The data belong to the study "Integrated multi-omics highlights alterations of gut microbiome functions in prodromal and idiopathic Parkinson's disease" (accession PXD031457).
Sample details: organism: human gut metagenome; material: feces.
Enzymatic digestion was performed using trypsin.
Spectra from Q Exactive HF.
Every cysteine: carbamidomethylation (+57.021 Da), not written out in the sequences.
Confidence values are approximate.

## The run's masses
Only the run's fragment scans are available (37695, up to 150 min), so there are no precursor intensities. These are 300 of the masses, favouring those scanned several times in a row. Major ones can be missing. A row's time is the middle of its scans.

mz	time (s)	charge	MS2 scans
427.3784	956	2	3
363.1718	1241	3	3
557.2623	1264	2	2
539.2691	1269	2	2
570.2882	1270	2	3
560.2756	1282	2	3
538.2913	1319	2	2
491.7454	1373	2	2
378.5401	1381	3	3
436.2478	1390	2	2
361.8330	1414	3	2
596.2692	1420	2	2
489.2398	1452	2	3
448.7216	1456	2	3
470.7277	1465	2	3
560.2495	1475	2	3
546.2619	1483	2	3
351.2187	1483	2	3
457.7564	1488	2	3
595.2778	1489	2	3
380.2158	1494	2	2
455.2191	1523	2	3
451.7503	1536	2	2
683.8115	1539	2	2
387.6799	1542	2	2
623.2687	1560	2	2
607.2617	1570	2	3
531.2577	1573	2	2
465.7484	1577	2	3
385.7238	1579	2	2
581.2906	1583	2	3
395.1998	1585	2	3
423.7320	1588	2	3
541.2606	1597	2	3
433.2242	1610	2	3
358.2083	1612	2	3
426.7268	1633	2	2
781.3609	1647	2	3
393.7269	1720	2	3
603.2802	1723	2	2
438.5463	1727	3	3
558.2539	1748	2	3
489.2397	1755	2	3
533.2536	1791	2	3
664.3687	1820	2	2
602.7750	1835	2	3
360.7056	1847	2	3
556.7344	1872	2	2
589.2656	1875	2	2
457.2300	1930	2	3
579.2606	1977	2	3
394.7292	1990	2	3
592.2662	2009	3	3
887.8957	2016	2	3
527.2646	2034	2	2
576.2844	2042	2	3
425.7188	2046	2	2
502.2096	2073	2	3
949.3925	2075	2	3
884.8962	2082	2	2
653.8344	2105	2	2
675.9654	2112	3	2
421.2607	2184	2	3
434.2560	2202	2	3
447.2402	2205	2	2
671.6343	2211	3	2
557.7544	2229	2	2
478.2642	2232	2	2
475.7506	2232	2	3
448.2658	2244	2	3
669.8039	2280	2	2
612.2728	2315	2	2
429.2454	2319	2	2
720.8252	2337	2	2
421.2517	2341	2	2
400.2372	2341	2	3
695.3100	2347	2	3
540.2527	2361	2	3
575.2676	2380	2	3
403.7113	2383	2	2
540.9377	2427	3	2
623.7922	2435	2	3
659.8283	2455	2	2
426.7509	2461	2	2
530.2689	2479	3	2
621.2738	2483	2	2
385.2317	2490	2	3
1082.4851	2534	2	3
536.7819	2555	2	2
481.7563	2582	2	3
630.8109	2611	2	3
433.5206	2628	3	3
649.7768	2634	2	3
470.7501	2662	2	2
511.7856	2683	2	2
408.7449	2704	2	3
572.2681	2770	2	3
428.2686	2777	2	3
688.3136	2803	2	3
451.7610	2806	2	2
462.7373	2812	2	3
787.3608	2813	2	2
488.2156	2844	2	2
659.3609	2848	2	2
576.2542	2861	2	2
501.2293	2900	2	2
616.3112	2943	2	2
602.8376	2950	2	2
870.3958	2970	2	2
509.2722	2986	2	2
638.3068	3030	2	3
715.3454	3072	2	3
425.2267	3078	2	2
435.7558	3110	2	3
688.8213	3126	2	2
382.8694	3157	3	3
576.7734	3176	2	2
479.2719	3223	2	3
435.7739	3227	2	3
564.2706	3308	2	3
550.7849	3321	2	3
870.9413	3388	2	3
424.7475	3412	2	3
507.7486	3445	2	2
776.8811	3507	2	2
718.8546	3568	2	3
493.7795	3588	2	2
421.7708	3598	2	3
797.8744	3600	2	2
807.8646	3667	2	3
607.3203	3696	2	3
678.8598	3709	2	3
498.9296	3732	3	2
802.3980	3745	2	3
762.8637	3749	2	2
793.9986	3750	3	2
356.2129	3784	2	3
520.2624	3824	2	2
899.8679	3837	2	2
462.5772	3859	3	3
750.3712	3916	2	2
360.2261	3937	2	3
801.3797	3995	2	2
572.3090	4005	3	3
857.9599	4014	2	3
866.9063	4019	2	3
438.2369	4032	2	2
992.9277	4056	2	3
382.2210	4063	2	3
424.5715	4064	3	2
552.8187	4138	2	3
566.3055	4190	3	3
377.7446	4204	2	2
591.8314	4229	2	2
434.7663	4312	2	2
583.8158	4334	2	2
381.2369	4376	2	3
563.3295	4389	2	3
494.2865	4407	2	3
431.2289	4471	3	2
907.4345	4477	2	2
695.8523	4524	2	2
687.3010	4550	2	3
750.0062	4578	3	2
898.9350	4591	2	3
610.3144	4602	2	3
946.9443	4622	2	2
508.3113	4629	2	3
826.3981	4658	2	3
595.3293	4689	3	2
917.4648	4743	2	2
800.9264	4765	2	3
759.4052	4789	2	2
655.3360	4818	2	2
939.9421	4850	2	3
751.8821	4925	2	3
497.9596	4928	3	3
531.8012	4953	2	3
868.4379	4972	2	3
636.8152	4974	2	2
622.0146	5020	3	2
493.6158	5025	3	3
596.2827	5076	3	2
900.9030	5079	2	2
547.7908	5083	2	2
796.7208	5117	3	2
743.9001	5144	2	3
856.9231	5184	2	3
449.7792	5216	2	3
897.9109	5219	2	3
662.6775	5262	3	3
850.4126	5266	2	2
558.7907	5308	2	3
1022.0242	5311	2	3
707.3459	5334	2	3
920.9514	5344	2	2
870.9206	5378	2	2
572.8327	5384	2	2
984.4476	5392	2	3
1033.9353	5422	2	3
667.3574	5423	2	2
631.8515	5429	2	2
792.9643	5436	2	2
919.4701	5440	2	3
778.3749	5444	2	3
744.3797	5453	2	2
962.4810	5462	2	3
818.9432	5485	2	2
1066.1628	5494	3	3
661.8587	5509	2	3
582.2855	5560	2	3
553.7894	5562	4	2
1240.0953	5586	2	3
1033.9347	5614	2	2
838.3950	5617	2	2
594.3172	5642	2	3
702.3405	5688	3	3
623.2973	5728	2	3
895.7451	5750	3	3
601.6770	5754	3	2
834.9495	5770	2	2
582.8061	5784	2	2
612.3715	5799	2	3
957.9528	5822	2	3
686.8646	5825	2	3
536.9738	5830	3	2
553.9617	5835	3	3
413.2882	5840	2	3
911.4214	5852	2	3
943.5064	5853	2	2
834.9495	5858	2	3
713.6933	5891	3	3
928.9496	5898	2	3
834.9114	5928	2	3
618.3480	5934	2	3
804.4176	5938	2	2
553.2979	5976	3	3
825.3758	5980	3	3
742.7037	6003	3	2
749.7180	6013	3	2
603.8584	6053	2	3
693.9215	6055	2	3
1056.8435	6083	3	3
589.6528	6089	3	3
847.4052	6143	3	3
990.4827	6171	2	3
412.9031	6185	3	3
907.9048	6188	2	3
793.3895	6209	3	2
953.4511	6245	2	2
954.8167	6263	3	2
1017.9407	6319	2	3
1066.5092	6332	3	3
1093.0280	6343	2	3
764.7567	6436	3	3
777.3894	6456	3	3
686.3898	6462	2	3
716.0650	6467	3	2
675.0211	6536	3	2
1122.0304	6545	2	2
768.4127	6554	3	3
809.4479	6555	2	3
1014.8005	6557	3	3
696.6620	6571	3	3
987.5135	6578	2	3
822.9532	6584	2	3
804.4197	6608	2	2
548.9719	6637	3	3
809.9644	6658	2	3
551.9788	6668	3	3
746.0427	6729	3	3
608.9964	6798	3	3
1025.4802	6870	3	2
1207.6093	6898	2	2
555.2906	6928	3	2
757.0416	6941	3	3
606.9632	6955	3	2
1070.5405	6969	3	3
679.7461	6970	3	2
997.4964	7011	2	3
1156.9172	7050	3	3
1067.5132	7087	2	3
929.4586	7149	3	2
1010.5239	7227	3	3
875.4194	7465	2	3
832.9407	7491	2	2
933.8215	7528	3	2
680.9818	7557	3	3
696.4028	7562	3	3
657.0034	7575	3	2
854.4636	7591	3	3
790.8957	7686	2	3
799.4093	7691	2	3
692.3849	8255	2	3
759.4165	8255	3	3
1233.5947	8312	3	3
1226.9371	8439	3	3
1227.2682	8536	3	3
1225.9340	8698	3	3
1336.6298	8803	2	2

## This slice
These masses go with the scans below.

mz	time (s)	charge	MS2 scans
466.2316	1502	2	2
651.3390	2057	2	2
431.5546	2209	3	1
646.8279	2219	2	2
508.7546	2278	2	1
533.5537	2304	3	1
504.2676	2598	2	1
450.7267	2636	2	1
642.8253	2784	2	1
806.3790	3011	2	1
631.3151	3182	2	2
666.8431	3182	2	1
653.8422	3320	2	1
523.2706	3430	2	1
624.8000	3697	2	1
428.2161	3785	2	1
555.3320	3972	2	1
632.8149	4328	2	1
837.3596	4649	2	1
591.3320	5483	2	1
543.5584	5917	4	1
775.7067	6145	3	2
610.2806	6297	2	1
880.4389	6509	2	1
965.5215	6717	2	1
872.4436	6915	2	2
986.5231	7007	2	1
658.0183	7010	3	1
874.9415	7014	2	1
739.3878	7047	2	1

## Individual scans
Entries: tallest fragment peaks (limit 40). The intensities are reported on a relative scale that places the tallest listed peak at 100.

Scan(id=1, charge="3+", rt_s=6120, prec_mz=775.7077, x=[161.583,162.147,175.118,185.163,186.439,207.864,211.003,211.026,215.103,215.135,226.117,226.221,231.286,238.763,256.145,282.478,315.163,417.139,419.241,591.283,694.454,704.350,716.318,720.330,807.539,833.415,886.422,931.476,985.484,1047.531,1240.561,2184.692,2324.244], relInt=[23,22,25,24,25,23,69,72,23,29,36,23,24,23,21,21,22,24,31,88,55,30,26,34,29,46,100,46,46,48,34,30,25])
Rank 1: TVRDEDGLVVDYEIEGDFPR at M+1
Match confidence: probable, 90%
Annotated peaks:
b8: 886.422
y5: 591.283
b9: 985.484
y7: 833.415
y6: 720.330
y10: 1240.561
y3: 419.241
b6: 716.318
y1: 175.118

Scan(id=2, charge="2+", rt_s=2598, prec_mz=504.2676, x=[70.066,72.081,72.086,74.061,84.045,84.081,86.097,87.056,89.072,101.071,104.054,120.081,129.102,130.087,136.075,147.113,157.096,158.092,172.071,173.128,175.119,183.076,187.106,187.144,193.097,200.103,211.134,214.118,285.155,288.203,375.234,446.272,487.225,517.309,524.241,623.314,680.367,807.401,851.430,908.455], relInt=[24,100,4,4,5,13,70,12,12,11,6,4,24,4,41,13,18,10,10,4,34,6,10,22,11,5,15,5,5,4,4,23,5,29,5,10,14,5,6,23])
Rank 1: VGGNYAASLR
Match confidence: confident, 99%
Annotated peaks:
Imm-V: 72.081
Imm-L/I: 86.097
Imm-Y: 136.075
y1: 175.119
y5: 517.309
a2: 129.102
y9: 908.455
y4: 446.272
b2: 157.096
y6: 680.367
Imm-N: 87.056
internal-GN: 172.071
y1-NH3: 158.092
y8: 851.430
b3: 214.118
y2: 288.203
y3: 375.234

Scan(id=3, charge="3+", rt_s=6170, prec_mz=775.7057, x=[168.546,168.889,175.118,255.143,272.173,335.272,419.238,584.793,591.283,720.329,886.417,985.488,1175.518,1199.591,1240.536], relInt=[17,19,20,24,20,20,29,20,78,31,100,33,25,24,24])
Rank 1: TVRDEDGLVVDYEIEGDFPR at M+1
Match confidence: probable, 90%
Annotated peaks:
b8: 886.417
y5: 591.283
b9: 985.488
y6: 720.329
y3: 419.238
y2-NH3: 255.143
y10: 1240.536
b11: 1199.591
y1: 175.118
y2: 272.173

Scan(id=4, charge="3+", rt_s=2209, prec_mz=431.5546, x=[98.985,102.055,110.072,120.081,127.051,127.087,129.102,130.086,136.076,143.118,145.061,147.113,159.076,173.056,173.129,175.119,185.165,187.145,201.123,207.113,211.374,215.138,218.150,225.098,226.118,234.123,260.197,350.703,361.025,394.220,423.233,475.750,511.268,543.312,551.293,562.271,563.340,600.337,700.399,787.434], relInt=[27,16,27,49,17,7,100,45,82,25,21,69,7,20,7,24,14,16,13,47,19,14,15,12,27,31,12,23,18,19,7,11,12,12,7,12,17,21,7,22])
Rank 1: DGVAYSHTTTIK
Match confidence: confident, 99%
Annotated peaks:
y1-H2O: 129.102
Imm-Y: 136.076
y1: 147.113
y1-NH3: 130.086
Imm-H: 110.072
y6^2: 350.703
y7: 787.434
a2: 145.061
b2: 173.056
y7^2: 394.220
y5: 563.340
internal-TI-CO: 187.145
internal-TI: 215.138
y2: 260.197
internal-SH: 225.098
y9^2: 511.268
y8^2: 475.750
y6: 700.399

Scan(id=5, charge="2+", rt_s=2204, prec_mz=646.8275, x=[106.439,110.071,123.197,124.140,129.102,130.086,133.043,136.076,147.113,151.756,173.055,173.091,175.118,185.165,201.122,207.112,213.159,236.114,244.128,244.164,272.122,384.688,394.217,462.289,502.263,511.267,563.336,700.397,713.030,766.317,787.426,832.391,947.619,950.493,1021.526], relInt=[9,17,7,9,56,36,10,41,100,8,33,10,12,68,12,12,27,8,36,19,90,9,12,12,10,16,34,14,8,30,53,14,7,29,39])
Same neutral mass as scan 4, at another charge and at about the same time. Shared peaks include that scan's b2, y1, y5, y6, y7, y7^2 and y9^2.
Rank 1: DGVAYSHTTTIK
Match confidence: confident, 99%
Annotated peaks:
y1: 147.113
b3: 272.122
y1-H2O: 129.102
y7: 787.426
Imm-Y: 136.076
y9: 1021.526
y1-NH3: 130.086
a3: 244.128
y5: 563.336
b2: 173.055
y8: 950.493
Imm-H: 110.071
y9^2: 511.267
y6: 700.397
y4: 462.289
y7^2: 394.217
y9-H2O^2: 502.263

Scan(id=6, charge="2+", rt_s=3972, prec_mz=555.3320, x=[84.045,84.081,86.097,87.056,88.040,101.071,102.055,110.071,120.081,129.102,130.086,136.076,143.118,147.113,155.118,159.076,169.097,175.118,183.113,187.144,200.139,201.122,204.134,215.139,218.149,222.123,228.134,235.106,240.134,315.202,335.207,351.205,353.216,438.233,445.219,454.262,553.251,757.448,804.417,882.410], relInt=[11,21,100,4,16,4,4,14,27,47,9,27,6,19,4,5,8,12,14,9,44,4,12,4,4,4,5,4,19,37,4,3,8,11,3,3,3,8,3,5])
Rank 1: [Gln->pyro-Glu]-QKIEVTIPAK
Match confidence: confident, 99%
Annotated peaks:
Imm-L/I: 86.097
y1-H2O: 129.102
y2-H2O: 200.139
y3: 315.202
Imm-K-NH3: 84.081
y1: 147.113
b2: 240.134
a1: 84.045
internal-TI-CO: 187.144
y1-NH3: 130.086
b3: 353.216
y7: 757.448
internal-PA: 169.097
b3-H2O: 335.207
Imm-Q: 101.071
b2-H2O: 222.123
Imm-E: 102.055
internal-TI: 215.139
y2-NH3: 201.122
y2: 218.149

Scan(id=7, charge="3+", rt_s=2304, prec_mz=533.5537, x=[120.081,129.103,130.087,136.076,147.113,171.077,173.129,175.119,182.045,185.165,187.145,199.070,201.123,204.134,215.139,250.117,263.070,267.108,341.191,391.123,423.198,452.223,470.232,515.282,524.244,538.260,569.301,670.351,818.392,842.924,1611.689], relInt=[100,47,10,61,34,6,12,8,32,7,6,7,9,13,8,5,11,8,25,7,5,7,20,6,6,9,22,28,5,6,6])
Rank 1: DM[Oxidation]QDM[Oxidation]EFTVEHGK
Match confidence: confident, 99%
Annotated peaks:
Imm-F: 120.081
y1-H2O: 129.103
y1: 147.113
y6: 670.351
y3: 341.191
y5: 569.301
y4: 470.232
y2: 204.134
internal-TV-CO: 173.129
b2: 263.070
y1-NH3: 130.087
internal-TV: 201.123
internal-EH: 267.108
b3: 391.123
y4-H2O: 452.223
b2-CH4SO: 199.070
internal-VEHG: 423.198

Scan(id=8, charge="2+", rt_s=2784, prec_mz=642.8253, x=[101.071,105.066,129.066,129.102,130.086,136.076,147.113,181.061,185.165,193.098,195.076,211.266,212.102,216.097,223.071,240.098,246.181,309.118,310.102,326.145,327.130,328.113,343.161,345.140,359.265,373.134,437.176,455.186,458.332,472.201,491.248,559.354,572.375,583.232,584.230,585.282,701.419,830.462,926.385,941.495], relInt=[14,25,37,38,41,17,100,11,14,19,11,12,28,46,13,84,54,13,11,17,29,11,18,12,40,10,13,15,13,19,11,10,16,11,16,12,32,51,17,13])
Rank 1: [Gln->pyro-Glu]-QQSQEENVIVK
Match confidence: confident, 99%
Annotated peaks:
y1: 147.113
b2: 240.098
y2: 246.181
y7: 830.462
internal-QS: 216.097
y1-NH3: 130.086
y3: 359.265
y1-H2O: 129.102
y6: 701.419
b3: 327.130
a2: 212.102
internal-EENV: 472.201
internal-ENV: 343.161
b8: 926.385
b5: 584.230
y5: 572.375
b4: 455.186
Imm-Q: 101.071
b3-H2O: 309.118
y8-NH3: 941.495
b4-H2O: 437.176
b2-NH3: 223.071
y4: 458.332
internal-SQE: 345.140
b3-NH3: 310.102
internal-EEN: 373.134

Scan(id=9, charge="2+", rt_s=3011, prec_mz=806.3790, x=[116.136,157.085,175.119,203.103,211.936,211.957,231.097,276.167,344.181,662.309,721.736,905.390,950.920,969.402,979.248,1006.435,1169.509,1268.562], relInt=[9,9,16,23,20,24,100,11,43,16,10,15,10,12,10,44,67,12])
Rank 1: TELVYTNEAGEETR
Match confidence: confident, 99%
Annotated peaks:
b2: 231.097
y10: 1169.509
y9: 1006.435
b3: 344.181
a2: 203.103
y1: 175.119
y6: 662.309
y8: 905.390
y11: 1268.562
y2: 276.167

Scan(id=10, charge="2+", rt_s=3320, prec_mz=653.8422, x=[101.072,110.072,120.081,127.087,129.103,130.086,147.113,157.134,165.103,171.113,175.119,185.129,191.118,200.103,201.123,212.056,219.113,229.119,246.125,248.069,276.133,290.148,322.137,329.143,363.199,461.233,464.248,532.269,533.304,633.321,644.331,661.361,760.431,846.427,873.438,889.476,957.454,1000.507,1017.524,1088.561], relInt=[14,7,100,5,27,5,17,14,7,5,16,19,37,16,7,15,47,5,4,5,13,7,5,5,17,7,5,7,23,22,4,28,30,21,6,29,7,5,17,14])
Rank 1: FAAQEVQGISTR
Match confidence: confident, 99%
Annotated peaks:
Imm-F: 120.081
b2: 219.113
a2: 191.118
y7: 760.431
y8: 889.476
y6: 661.361
y5: 533.304
y9: 1017.524
y3: 363.199
internal-AQ: 200.103
y1: 175.119
Imm-Q: 101.072
y10: 1088.561
b3: 290.148
internal-IS: 201.123
internal-EV: 229.119
internal-AQE: 329.143
y9-NH3: 1000.507
internal-GI: 171.113
y6-NH3: 644.331

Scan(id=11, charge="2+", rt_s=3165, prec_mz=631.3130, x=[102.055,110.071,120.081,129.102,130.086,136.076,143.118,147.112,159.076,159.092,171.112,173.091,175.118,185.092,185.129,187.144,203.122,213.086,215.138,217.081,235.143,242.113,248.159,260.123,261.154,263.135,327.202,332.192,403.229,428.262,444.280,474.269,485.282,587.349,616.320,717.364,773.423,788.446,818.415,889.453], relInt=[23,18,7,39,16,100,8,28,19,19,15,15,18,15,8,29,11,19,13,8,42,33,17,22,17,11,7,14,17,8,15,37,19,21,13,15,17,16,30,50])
Rank 1: no confident match

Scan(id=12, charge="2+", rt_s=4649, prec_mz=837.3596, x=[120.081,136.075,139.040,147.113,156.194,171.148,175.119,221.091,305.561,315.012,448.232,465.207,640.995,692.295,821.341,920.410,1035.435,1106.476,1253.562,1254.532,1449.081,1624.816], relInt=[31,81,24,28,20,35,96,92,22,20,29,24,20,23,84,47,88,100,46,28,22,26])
Rank 1: YGAEFADVEEDCLR
Match confidence: confident, 99%
Annotated peaks:
y9: 1106.476
y1: 175.119
b2: 221.091
y8: 1035.435
y6: 821.341
Imm-Y: 136.075
y7: 920.410
Imm-F: 120.081
y3: 448.232
y5: 692.295

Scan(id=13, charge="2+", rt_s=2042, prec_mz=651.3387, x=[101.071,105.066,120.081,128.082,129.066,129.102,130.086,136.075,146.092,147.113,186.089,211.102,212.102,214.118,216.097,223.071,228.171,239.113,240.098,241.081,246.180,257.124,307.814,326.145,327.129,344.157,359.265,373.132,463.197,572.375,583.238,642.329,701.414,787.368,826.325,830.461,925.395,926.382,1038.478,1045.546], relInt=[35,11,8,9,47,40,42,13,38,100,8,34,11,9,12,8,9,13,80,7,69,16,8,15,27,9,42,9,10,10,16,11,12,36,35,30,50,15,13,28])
Against scan 8, the neutral mass is about 17.03 Da heavier. Recurring here: that scan's y1, y2, y3, y5, y6 and y7. Shifted by that mass: scan 8's b2 to 257.124, b3 to 344.157.
Rank 1: QQSQEENVIVK
Match confidence: confident, 99%
Annotated peaks:
y1: 147.113
b2-NH3: 240.098
y2: 246.180
b8-H2O: 925.395
y3: 359.265
y1-NH3: 130.086
y1-H2O: 129.102
a1: 101.071
b7-H2O: 826.325
y7: 830.461
y9: 1045.546
b3-NH3: 327.129
b2: 257.124
b3-H2O: 326.145
b8-NH3: 926.382
b9-H2O: 1038.478
b2-H2O: 239.113
y6: 701.414
internal-QS: 216.097
parent-H2O^2: 642.329
y5: 572.375
b3: 344.157
y2-H2O: 228.171
internal-EEN: 373.132
internal-NV: 214.118

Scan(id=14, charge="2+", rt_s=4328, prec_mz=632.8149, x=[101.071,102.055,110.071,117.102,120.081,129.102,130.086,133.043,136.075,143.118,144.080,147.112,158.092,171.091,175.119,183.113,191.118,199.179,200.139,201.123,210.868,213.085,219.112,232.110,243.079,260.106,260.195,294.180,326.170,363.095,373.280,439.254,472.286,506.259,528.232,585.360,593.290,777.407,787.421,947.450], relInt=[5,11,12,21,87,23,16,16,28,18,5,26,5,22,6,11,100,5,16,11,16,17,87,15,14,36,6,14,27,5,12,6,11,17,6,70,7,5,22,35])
Rank 1: AFVCSDPDLIK
Match confidence: confident, 99%
Annotated peaks:
a2: 191.118
Imm-F: 120.081
b2: 219.112
y5: 585.360
internal-VC: 260.106
y8: 947.450
internal-PDL: 326.170
y1: 147.112
y1-H2O: 129.102
y7: 787.421
internal-DP: 213.085
y1-NH3: 130.086
Imm-C(cam): 133.043
internal-VC-CO: 232.110
y3: 373.280
internal-PDLI: 439.254
y2: 260.195
internal-CSD: 363.095

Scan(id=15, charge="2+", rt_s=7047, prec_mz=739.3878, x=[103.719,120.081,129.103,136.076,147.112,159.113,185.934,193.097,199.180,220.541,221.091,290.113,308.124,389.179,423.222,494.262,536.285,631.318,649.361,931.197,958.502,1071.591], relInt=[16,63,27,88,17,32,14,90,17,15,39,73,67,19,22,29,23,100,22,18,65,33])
Rank 1: GYSVLDVIHAFEK
Match confidence: confident, 99%
Annotated peaks:
y5: 631.318
a2: 193.097
Imm-Y: 136.076
b3-H2O: 290.113
b3: 308.124
y8: 958.502
Imm-F: 120.081
b2: 221.091
y9: 1071.591
y4: 494.262
y1-H2O: 129.103
y9^2: 536.285
y3: 423.222
b4-H2O: 389.179
y1: 147.112

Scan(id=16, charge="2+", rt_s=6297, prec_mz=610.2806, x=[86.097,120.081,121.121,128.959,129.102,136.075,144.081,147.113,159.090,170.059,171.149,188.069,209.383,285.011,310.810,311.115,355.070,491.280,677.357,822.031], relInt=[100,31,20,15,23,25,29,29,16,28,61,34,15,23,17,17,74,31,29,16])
Rank 1: unassigned

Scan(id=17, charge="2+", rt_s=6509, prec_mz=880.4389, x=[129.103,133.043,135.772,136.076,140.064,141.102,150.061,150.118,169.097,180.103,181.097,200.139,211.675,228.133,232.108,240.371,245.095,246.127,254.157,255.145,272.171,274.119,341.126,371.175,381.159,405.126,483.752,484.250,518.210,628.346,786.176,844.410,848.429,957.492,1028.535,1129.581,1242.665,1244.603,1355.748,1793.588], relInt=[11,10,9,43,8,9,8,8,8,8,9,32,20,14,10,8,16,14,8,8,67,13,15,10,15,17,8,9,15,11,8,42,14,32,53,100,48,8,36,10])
Rank 1: M[Oxidation]PCLITALSELNEPR
Match confidence: confident, 99%
Annotated peaks:
y10: 1129.581
y2: 272.171
y9: 1028.535
y11: 1242.665
y7: 844.410
y12: 1355.748
y8: 957.492
internal-LN-CO: 200.139
b3: 405.126
b2: 245.095
b3-CH4SO: 341.126
b4: 518.210
internal-CL-CO: 246.127
internal-LN: 228.133
internal-CL: 274.119
y5: 628.346
internal-PCL: 371.175
Imm-C(cam): 133.043
b2-CH4SO: 181.097
y2-NH3: 255.145

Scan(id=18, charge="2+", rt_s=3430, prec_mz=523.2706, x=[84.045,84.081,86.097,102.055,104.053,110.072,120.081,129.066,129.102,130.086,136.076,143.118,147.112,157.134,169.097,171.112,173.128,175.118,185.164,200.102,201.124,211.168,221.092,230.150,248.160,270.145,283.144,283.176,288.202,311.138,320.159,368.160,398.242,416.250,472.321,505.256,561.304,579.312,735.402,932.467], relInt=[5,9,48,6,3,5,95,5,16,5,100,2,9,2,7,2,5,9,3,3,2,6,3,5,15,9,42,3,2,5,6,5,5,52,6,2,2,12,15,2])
Rank 1: FYGVYPATK
Match confidence: confident, 99%
Annotated peaks:
Imm-Y: 136.076
Imm-F: 120.081
y4: 416.250
a2: 283.144
y1-H2O: 129.102
y7: 735.402
y2: 248.160
y5: 579.312
internal-PAT: 270.145
Imm-K-NH3: 84.081
y1: 147.112
internal-PA: 169.097
internal-YGV: 320.159
b3: 368.160
y2-H2O: 230.150
b2: 311.138
y4-H2O: 398.242
y1-NH3: 130.086
internal-YG: 221.092
y5-H2O: 561.304

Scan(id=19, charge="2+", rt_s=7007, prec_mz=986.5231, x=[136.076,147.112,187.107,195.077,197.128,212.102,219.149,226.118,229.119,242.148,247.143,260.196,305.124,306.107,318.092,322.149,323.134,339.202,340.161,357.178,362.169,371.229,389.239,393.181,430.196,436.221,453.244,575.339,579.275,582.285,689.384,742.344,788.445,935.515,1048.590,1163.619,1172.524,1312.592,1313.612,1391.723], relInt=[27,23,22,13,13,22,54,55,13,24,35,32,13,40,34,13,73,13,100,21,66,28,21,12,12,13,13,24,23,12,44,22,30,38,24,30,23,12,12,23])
Rank 1: NPQLQDLDIFVNSVEIK
Match confidence: confident, 99%
Annotated peaks:
b3: 340.161
b3-NH3: 323.134
internal-PQ: 226.118
internal-FV-CO: 219.149
y6: 689.384
y8: 935.515
internal-FV: 247.143
y2: 260.196
y7: 788.445
y10: 1163.619
y3-H2O: 371.229
internal-QL: 242.148
y9: 1048.590
y5: 575.339
y12: 1391.723
y1: 147.112
internal-SV: 187.107
b2: 212.102
y3: 389.239
internal-LQD: 357.178
b4-NH3: 436.221
internal-PQL: 339.202
b2-NH3: 195.077
internal-DL: 229.119
b4: 453.244
b3-H2O: 322.149
internal-PQLQD: 582.285

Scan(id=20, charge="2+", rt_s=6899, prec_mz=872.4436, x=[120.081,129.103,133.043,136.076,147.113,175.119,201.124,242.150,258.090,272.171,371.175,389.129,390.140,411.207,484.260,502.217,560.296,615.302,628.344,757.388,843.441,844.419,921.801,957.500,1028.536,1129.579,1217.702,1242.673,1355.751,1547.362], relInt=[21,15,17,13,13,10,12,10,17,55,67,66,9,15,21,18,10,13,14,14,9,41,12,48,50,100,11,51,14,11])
Against scan 17, the neutral mass is about 15.99 Da lighter. Recurring here: that scan's y2, y5, y7, y8, y9, y10, y11 and y12. Moved by the same mass: scan 17's b3 to 389.129, b4 to 502.217.
Rank 1: MPCLITALSELNEPR
Match confidence: confident, 99%
Annotated peaks:
y10: 1129.579
internal-PCL: 371.175
b3: 389.129
y2: 272.171
y11: 1242.673
y9: 1028.536
y8: 957.500
y7: 844.419
internal-PCLI: 484.260
b4: 502.217
internal-PC: 258.090
Imm-C(cam): 133.043
y12: 1355.751
y5: 628.344
y6: 757.388
b5: 615.302
internal-LS: 201.124
y1: 175.119

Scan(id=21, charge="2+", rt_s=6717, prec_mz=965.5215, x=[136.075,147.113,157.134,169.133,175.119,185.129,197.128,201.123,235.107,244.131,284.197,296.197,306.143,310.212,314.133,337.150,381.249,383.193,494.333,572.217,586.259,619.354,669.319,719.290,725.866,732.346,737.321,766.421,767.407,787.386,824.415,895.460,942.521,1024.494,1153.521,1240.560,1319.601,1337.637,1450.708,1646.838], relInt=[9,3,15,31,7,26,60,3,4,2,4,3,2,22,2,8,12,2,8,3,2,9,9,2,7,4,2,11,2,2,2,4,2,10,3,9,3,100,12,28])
Rank 1: ALVPVLPSEEEFPYAIR
Match confidence: confident, 99%
Annotated peaks:
y11: 1337.637
internal-VP: 197.128
internal-VP-CO: 169.133
y14: 1646.838
b2: 185.129
internal-LVP: 310.212
a2: 157.134
b4: 381.249
y12: 1450.708
y6: 766.421
y8: 1024.494
y5: 619.354
y10: 1240.560
Imm-Y: 136.075
y11^2: 669.319
y12^2: 725.866
y1: 175.119
b3: 284.197
internal-YA: 235.107
y7: 895.460
internal-PSEEE: 572.217
y11-H2O: 1319.601
internal-VPV: 296.197
internal-PSEEEF: 719.290
internal-PSE: 314.133

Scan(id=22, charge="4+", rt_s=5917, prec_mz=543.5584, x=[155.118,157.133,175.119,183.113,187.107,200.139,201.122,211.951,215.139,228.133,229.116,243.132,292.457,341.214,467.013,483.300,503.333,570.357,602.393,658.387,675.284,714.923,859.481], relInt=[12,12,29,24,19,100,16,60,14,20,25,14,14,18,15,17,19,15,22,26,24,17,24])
Rank 1: NLIDASQLELEDKVVSIKR at M+1
Match confidence: probable, 90%
Annotated peaks:
a2: 200.139
y1: 175.119
y11^2: 658.387
internal-ID: 229.116
internal-SI-H2O: 183.113
y5: 602.393
b2: 228.133
y4: 503.333
internal-VS: 187.107
b3: 341.214
y12^2: 714.923
internal-SI: 201.122
internal-LE-CO: 215.139
internal-LE: 243.132

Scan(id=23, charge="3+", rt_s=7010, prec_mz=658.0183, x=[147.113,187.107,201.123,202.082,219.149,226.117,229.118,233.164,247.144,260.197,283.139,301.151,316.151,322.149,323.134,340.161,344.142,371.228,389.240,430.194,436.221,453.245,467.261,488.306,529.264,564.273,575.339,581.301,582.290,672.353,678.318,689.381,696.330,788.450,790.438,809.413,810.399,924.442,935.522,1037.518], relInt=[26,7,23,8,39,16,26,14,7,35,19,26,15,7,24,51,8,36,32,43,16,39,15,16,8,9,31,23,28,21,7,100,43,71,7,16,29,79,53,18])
The same neutral mass as scan 19, at another charge and at about the same time. The peaks in common include that scan's b4, y1, y2, y3, y5, y6, y7 and y8.
Rank 1: NPQLQDLDIFVNSVEIK
Match confidence: confident, 99%
Annotated peaks:
y6: 689.381
b8: 924.442
y7: 788.450
y8: 935.522
b3: 340.161
internal-NSVE: 430.194
b6: 696.330
internal-FV-CO: 219.149
b4: 453.245
y3-H2O: 371.228
y2: 260.197
y3: 389.240
y5: 575.339
internal-PQLQD: 582.290
internal-VNS: 301.151
internal-DL: 229.118
y1: 147.113
b3-NH3: 323.134
internal-DL-CO: 201.123
b5: 581.301
y6-NH3: 672.353
internal-VNS-H2O: 283.139
b9: 1037.518
b4-NH3: 436.221
b7: 809.413
y4: 488.306
internal-PQ: 226.117
internal-PQLQ: 467.261
internal-SVE: 316.151
b5-NH3: 564.273
internal-NS: 202.082
internal-DLD: 344.142
internal-SV: 187.107
internal-FV: 247.144
b3-H2O: 322.149
b6-H2O: 678.318

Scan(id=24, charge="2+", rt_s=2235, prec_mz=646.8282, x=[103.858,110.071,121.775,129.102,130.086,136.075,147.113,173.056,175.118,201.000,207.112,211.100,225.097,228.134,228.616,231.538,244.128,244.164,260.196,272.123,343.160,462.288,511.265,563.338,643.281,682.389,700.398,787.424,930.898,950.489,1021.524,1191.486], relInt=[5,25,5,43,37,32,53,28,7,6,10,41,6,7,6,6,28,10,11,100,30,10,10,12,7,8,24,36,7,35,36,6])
Same neutral mass as scan 4, in a different charge state and at about the same time. Recurring here: that scan's b2, y1, y2, y5, y6, y7 and y9^2.
Rank 1: DGVAYSHTTTIK
Match confidence: confident, 99%
Annotated peaks:
b3: 272.123
y1: 147.113
y1-H2O: 129.102
y1-NH3: 130.086
y9: 1021.524
y7: 787.424
y8: 950.489
Imm-Y: 136.075
b4: 343.160
a3: 244.128
b2: 173.056
Imm-H: 110.071
y6: 700.398
y5: 563.338
y2: 260.196
y9^2: 511.265
y4: 462.288
y6-H2O: 682.389
internal-GVA: 228.134
internal-SH: 225.097

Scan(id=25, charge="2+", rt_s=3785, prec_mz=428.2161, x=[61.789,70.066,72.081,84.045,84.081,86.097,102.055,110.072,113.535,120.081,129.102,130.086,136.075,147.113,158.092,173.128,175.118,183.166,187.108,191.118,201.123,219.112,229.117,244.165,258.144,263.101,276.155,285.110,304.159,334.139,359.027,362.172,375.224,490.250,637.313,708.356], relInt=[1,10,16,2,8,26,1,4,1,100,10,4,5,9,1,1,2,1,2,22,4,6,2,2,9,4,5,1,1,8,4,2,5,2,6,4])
Rank 1: FADFVEK
Match confidence: probable, 90%
Annotated peaks:
Imm-F: 120.081
a2: 191.118
Imm-V: 72.081
y1-H2O: 129.102
y1: 147.113
y2-H2O: 258.144
b3: 334.139
Imm-K-NH3: 84.081
b2: 219.112
y5: 637.313
y2: 276.155
y3: 375.224
internal-VE-CO: 201.123
internal-DF: 263.101
y6: 708.356
y1-NH3: 130.086
internal-VE: 229.117
internal-DFV: 362.172
Imm-E-H2O: 84.045
Imm-E: 102.055

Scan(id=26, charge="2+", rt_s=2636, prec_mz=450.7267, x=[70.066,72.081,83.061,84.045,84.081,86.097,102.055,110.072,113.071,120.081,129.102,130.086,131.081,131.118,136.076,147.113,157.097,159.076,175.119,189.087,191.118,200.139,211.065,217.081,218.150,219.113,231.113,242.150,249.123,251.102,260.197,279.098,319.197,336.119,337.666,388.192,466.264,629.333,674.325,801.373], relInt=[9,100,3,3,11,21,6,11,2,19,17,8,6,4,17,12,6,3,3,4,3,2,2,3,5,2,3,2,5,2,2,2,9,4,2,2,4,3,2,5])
Rank 1: VGDYFTAK
Match confidence: confident, 99%
Annotated peaks:
Imm-V: 72.081
Imm-F: 120.081
Imm-Y: 136.076
a2: 129.102
y1: 147.113
Imm-K-NH3: 84.081
y3: 319.197
y1-NH3: 130.086
b2: 157.097
y2: 218.150
internal-FT: 249.123
y7: 801.373
internal-GDY: 336.119
y4: 466.264
y5: 629.333
internal-FT-H2O: 231.113
y2-H2O: 200.139
internal-DY-CO: 251.102
internal-DY: 279.098

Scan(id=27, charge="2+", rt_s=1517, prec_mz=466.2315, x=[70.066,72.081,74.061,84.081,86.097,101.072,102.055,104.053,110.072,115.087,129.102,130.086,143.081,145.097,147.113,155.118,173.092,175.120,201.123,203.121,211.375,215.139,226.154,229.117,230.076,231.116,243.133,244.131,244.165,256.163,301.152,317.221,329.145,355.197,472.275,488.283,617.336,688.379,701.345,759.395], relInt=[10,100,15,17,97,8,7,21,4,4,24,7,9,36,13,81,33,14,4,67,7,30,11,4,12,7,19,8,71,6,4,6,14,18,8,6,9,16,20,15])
Rank 1: VMNDVEPK
Match confidence: confident, 99%
Annotated peaks:
Imm-V: 72.081
y2: 244.165
a2: 203.121
y1-H2O: 129.102
Imm-M: 104.053
y6: 701.345
y3-H2O: 355.197
Imm-K-NH3: 84.081
internal-NDV: 329.145
y1: 147.113
y2-H2O: 226.154
Imm-P: 70.066
y4: 472.275
Imm-E: 102.055
b2: 231.116
y1-NH3: 130.086

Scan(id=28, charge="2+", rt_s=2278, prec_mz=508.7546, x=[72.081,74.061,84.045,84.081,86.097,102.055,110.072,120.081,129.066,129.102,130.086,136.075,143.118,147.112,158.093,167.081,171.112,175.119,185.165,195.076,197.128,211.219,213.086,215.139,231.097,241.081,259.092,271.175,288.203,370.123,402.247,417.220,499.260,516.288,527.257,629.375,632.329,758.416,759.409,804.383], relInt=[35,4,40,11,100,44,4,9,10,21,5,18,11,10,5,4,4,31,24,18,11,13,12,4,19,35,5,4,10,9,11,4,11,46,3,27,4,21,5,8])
Rank 1: EEELNNLR
Match confidence: confident, 99%
Annotated peaks:
Imm-L/I: 86.097
y4: 516.288
a1: 102.055
Imm-E-H2O: 84.045
b2-H2O: 241.081
y1: 175.119
y5: 629.375
y6: 758.416
a2: 231.097
y4-NH3: 499.260
y3: 402.247
y2: 288.203
b3-H2O: 370.123
y1-NH3: 158.093
b2: 259.092
y2-NH3: 271.175

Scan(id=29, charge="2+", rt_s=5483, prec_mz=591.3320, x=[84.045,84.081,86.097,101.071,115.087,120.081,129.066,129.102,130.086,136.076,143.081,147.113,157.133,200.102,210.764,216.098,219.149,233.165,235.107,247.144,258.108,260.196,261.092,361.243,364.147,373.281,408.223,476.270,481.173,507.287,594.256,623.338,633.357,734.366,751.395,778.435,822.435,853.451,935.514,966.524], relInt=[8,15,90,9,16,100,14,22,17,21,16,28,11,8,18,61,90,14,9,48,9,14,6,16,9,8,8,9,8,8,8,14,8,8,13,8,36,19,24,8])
Rank 1: VFLAQFDTIK
Match confidence: confident, 99%
Annotated peaks:
Imm-F: 120.081
a2: 219.149
Imm-L/I: 86.097
b2: 247.144
y7: 822.435
y1: 147.113
y8: 935.514
y1-H2O: 129.102
y1-NH3: 130.086
y3: 361.243
Imm-K-NH3: 84.081
y5: 623.338
y2: 260.196
y6: 751.395
Imm-Q: 101.071
y4: 476.270
internal-FDT: 364.147
internal-AQ: 200.102
y6-NH3: 734.366
Imm-Q-NH3: 84.045

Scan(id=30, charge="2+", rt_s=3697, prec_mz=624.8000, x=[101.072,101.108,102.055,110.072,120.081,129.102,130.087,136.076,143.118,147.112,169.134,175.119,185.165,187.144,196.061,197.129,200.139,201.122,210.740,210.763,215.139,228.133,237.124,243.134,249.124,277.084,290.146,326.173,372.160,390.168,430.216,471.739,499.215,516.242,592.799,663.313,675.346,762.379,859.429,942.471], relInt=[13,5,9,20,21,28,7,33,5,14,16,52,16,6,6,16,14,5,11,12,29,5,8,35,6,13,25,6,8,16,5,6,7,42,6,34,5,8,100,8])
Rank 1: LEM[Oxidation]PVFPEDR
Match confidence: confident, 99%
Annotated peaks:
y7: 859.429
y1: 175.119
y4: 516.242
b2: 243.134
y5: 663.313
a2: 215.139
y2: 290.146
Imm-F: 120.081
internal-PV: 197.129
b3: 390.168
internal-PV-CO: 169.134
internal-EM[Oxidation]: 277.084
Imm-E: 102.055
y6: 762.379
y8-CH4SO: 942.471
b3-H2O: 372.160
y4-NH3: 499.215
parent-CH4SO^2: 592.799
b3-CH4SO: 326.173
y7^2: 430.216

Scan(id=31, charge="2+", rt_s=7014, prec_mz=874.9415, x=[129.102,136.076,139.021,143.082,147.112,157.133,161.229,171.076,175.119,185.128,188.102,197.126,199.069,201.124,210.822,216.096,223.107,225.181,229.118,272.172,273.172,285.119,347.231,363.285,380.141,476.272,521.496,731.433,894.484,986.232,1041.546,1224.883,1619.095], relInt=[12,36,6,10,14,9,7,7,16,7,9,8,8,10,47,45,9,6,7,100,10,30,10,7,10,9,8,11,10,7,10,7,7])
Rank 1: NTSYEIFYAALETVK
Match confidence: confident, 99%
Annotated peaks:
b2: 216.096
Imm-Y: 136.076
b3-H2O: 285.119
y1: 147.112
y1-H2O: 129.102
y7: 731.433
internal-SYE: 380.141
y9: 1041.546
y3: 347.231
y8: 894.484
y4: 476.272
a2: 188.102
b2-NH3: 199.069

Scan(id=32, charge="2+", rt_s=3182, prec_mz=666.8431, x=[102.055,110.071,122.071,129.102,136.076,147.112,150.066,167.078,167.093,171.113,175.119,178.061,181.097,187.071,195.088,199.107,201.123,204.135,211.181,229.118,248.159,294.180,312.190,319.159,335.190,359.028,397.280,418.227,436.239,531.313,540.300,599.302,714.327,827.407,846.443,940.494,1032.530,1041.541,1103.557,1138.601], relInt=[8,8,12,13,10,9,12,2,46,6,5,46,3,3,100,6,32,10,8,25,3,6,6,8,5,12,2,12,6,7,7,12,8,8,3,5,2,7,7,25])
Rank 1: GHPTLIDYTSTK
Match confidence: confident, 99%
Annotated peaks:
b2: 195.088
a2: 167.093
internal-ID-CO: 201.123
y10: 1138.601
internal-ID: 229.118
y1-H2O: 129.102
y4-H2O: 418.227
y5: 599.302
Imm-Y: 136.076
y1: 147.112
Imm-H: 110.071
y7: 827.407
y6: 714.327
internal-PTLID: 540.300
y9: 1041.541
internal-PTL-H2O: 294.180
y4: 436.239
internal-PT: 199.107
internal-PTL: 312.190
internal-PT-CO: 171.113
y3: 335.190
y8: 940.494
internal-PT-H2O: 181.097
y2: 248.159

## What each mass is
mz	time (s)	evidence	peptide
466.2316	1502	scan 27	VMNDVEPK
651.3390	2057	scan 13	QQSQEENVIVK
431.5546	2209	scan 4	DGVAYSHTTTIK
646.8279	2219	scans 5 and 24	DGVAYSHTTTIK
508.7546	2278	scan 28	EEELNNLR
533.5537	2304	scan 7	DM[Oxidation]QDM[Oxidation]EFTVEHGK
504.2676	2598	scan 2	VGGNYAASLR
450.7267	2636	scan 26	VGDYFTAK
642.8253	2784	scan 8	[Gln->pyro-Glu]-QQSQEENVIVK
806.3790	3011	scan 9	TELVYTNEAGEETR
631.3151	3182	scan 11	no label
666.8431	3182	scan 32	GHPTLIDYTSTK
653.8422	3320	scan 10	FAAQEVQGISTR
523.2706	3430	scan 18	FYGVYPATK
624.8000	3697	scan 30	LEM[Oxidation]PVFPEDR
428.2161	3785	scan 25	FADFVEK
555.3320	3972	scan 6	[Gln->pyro-Glu]-QKIEVTIPAK
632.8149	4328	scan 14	AFVCSDPDLIK
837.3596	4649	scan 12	YGAEFADVEEDCLR
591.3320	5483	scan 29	VFLAQFDTIK
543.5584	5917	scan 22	NLIDASQLELEDKVVSIKR at M+1
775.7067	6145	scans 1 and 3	TVRDEDGLVVDYEIEGDFPR at M+1
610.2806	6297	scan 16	no label
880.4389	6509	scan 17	M[Oxidation]PCLITALSELNEPR
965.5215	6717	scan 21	ALVPVLPSEEEFPYAIR
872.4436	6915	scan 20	MPCLITALSELNEPR
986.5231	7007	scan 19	NPQLQDLDIFVNSVEIK
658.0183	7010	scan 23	NPQLQDLDIFVNSVEIK
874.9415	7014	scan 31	NTSYEIFYAALETVK
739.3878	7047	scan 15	GYSVLDVIHAFEK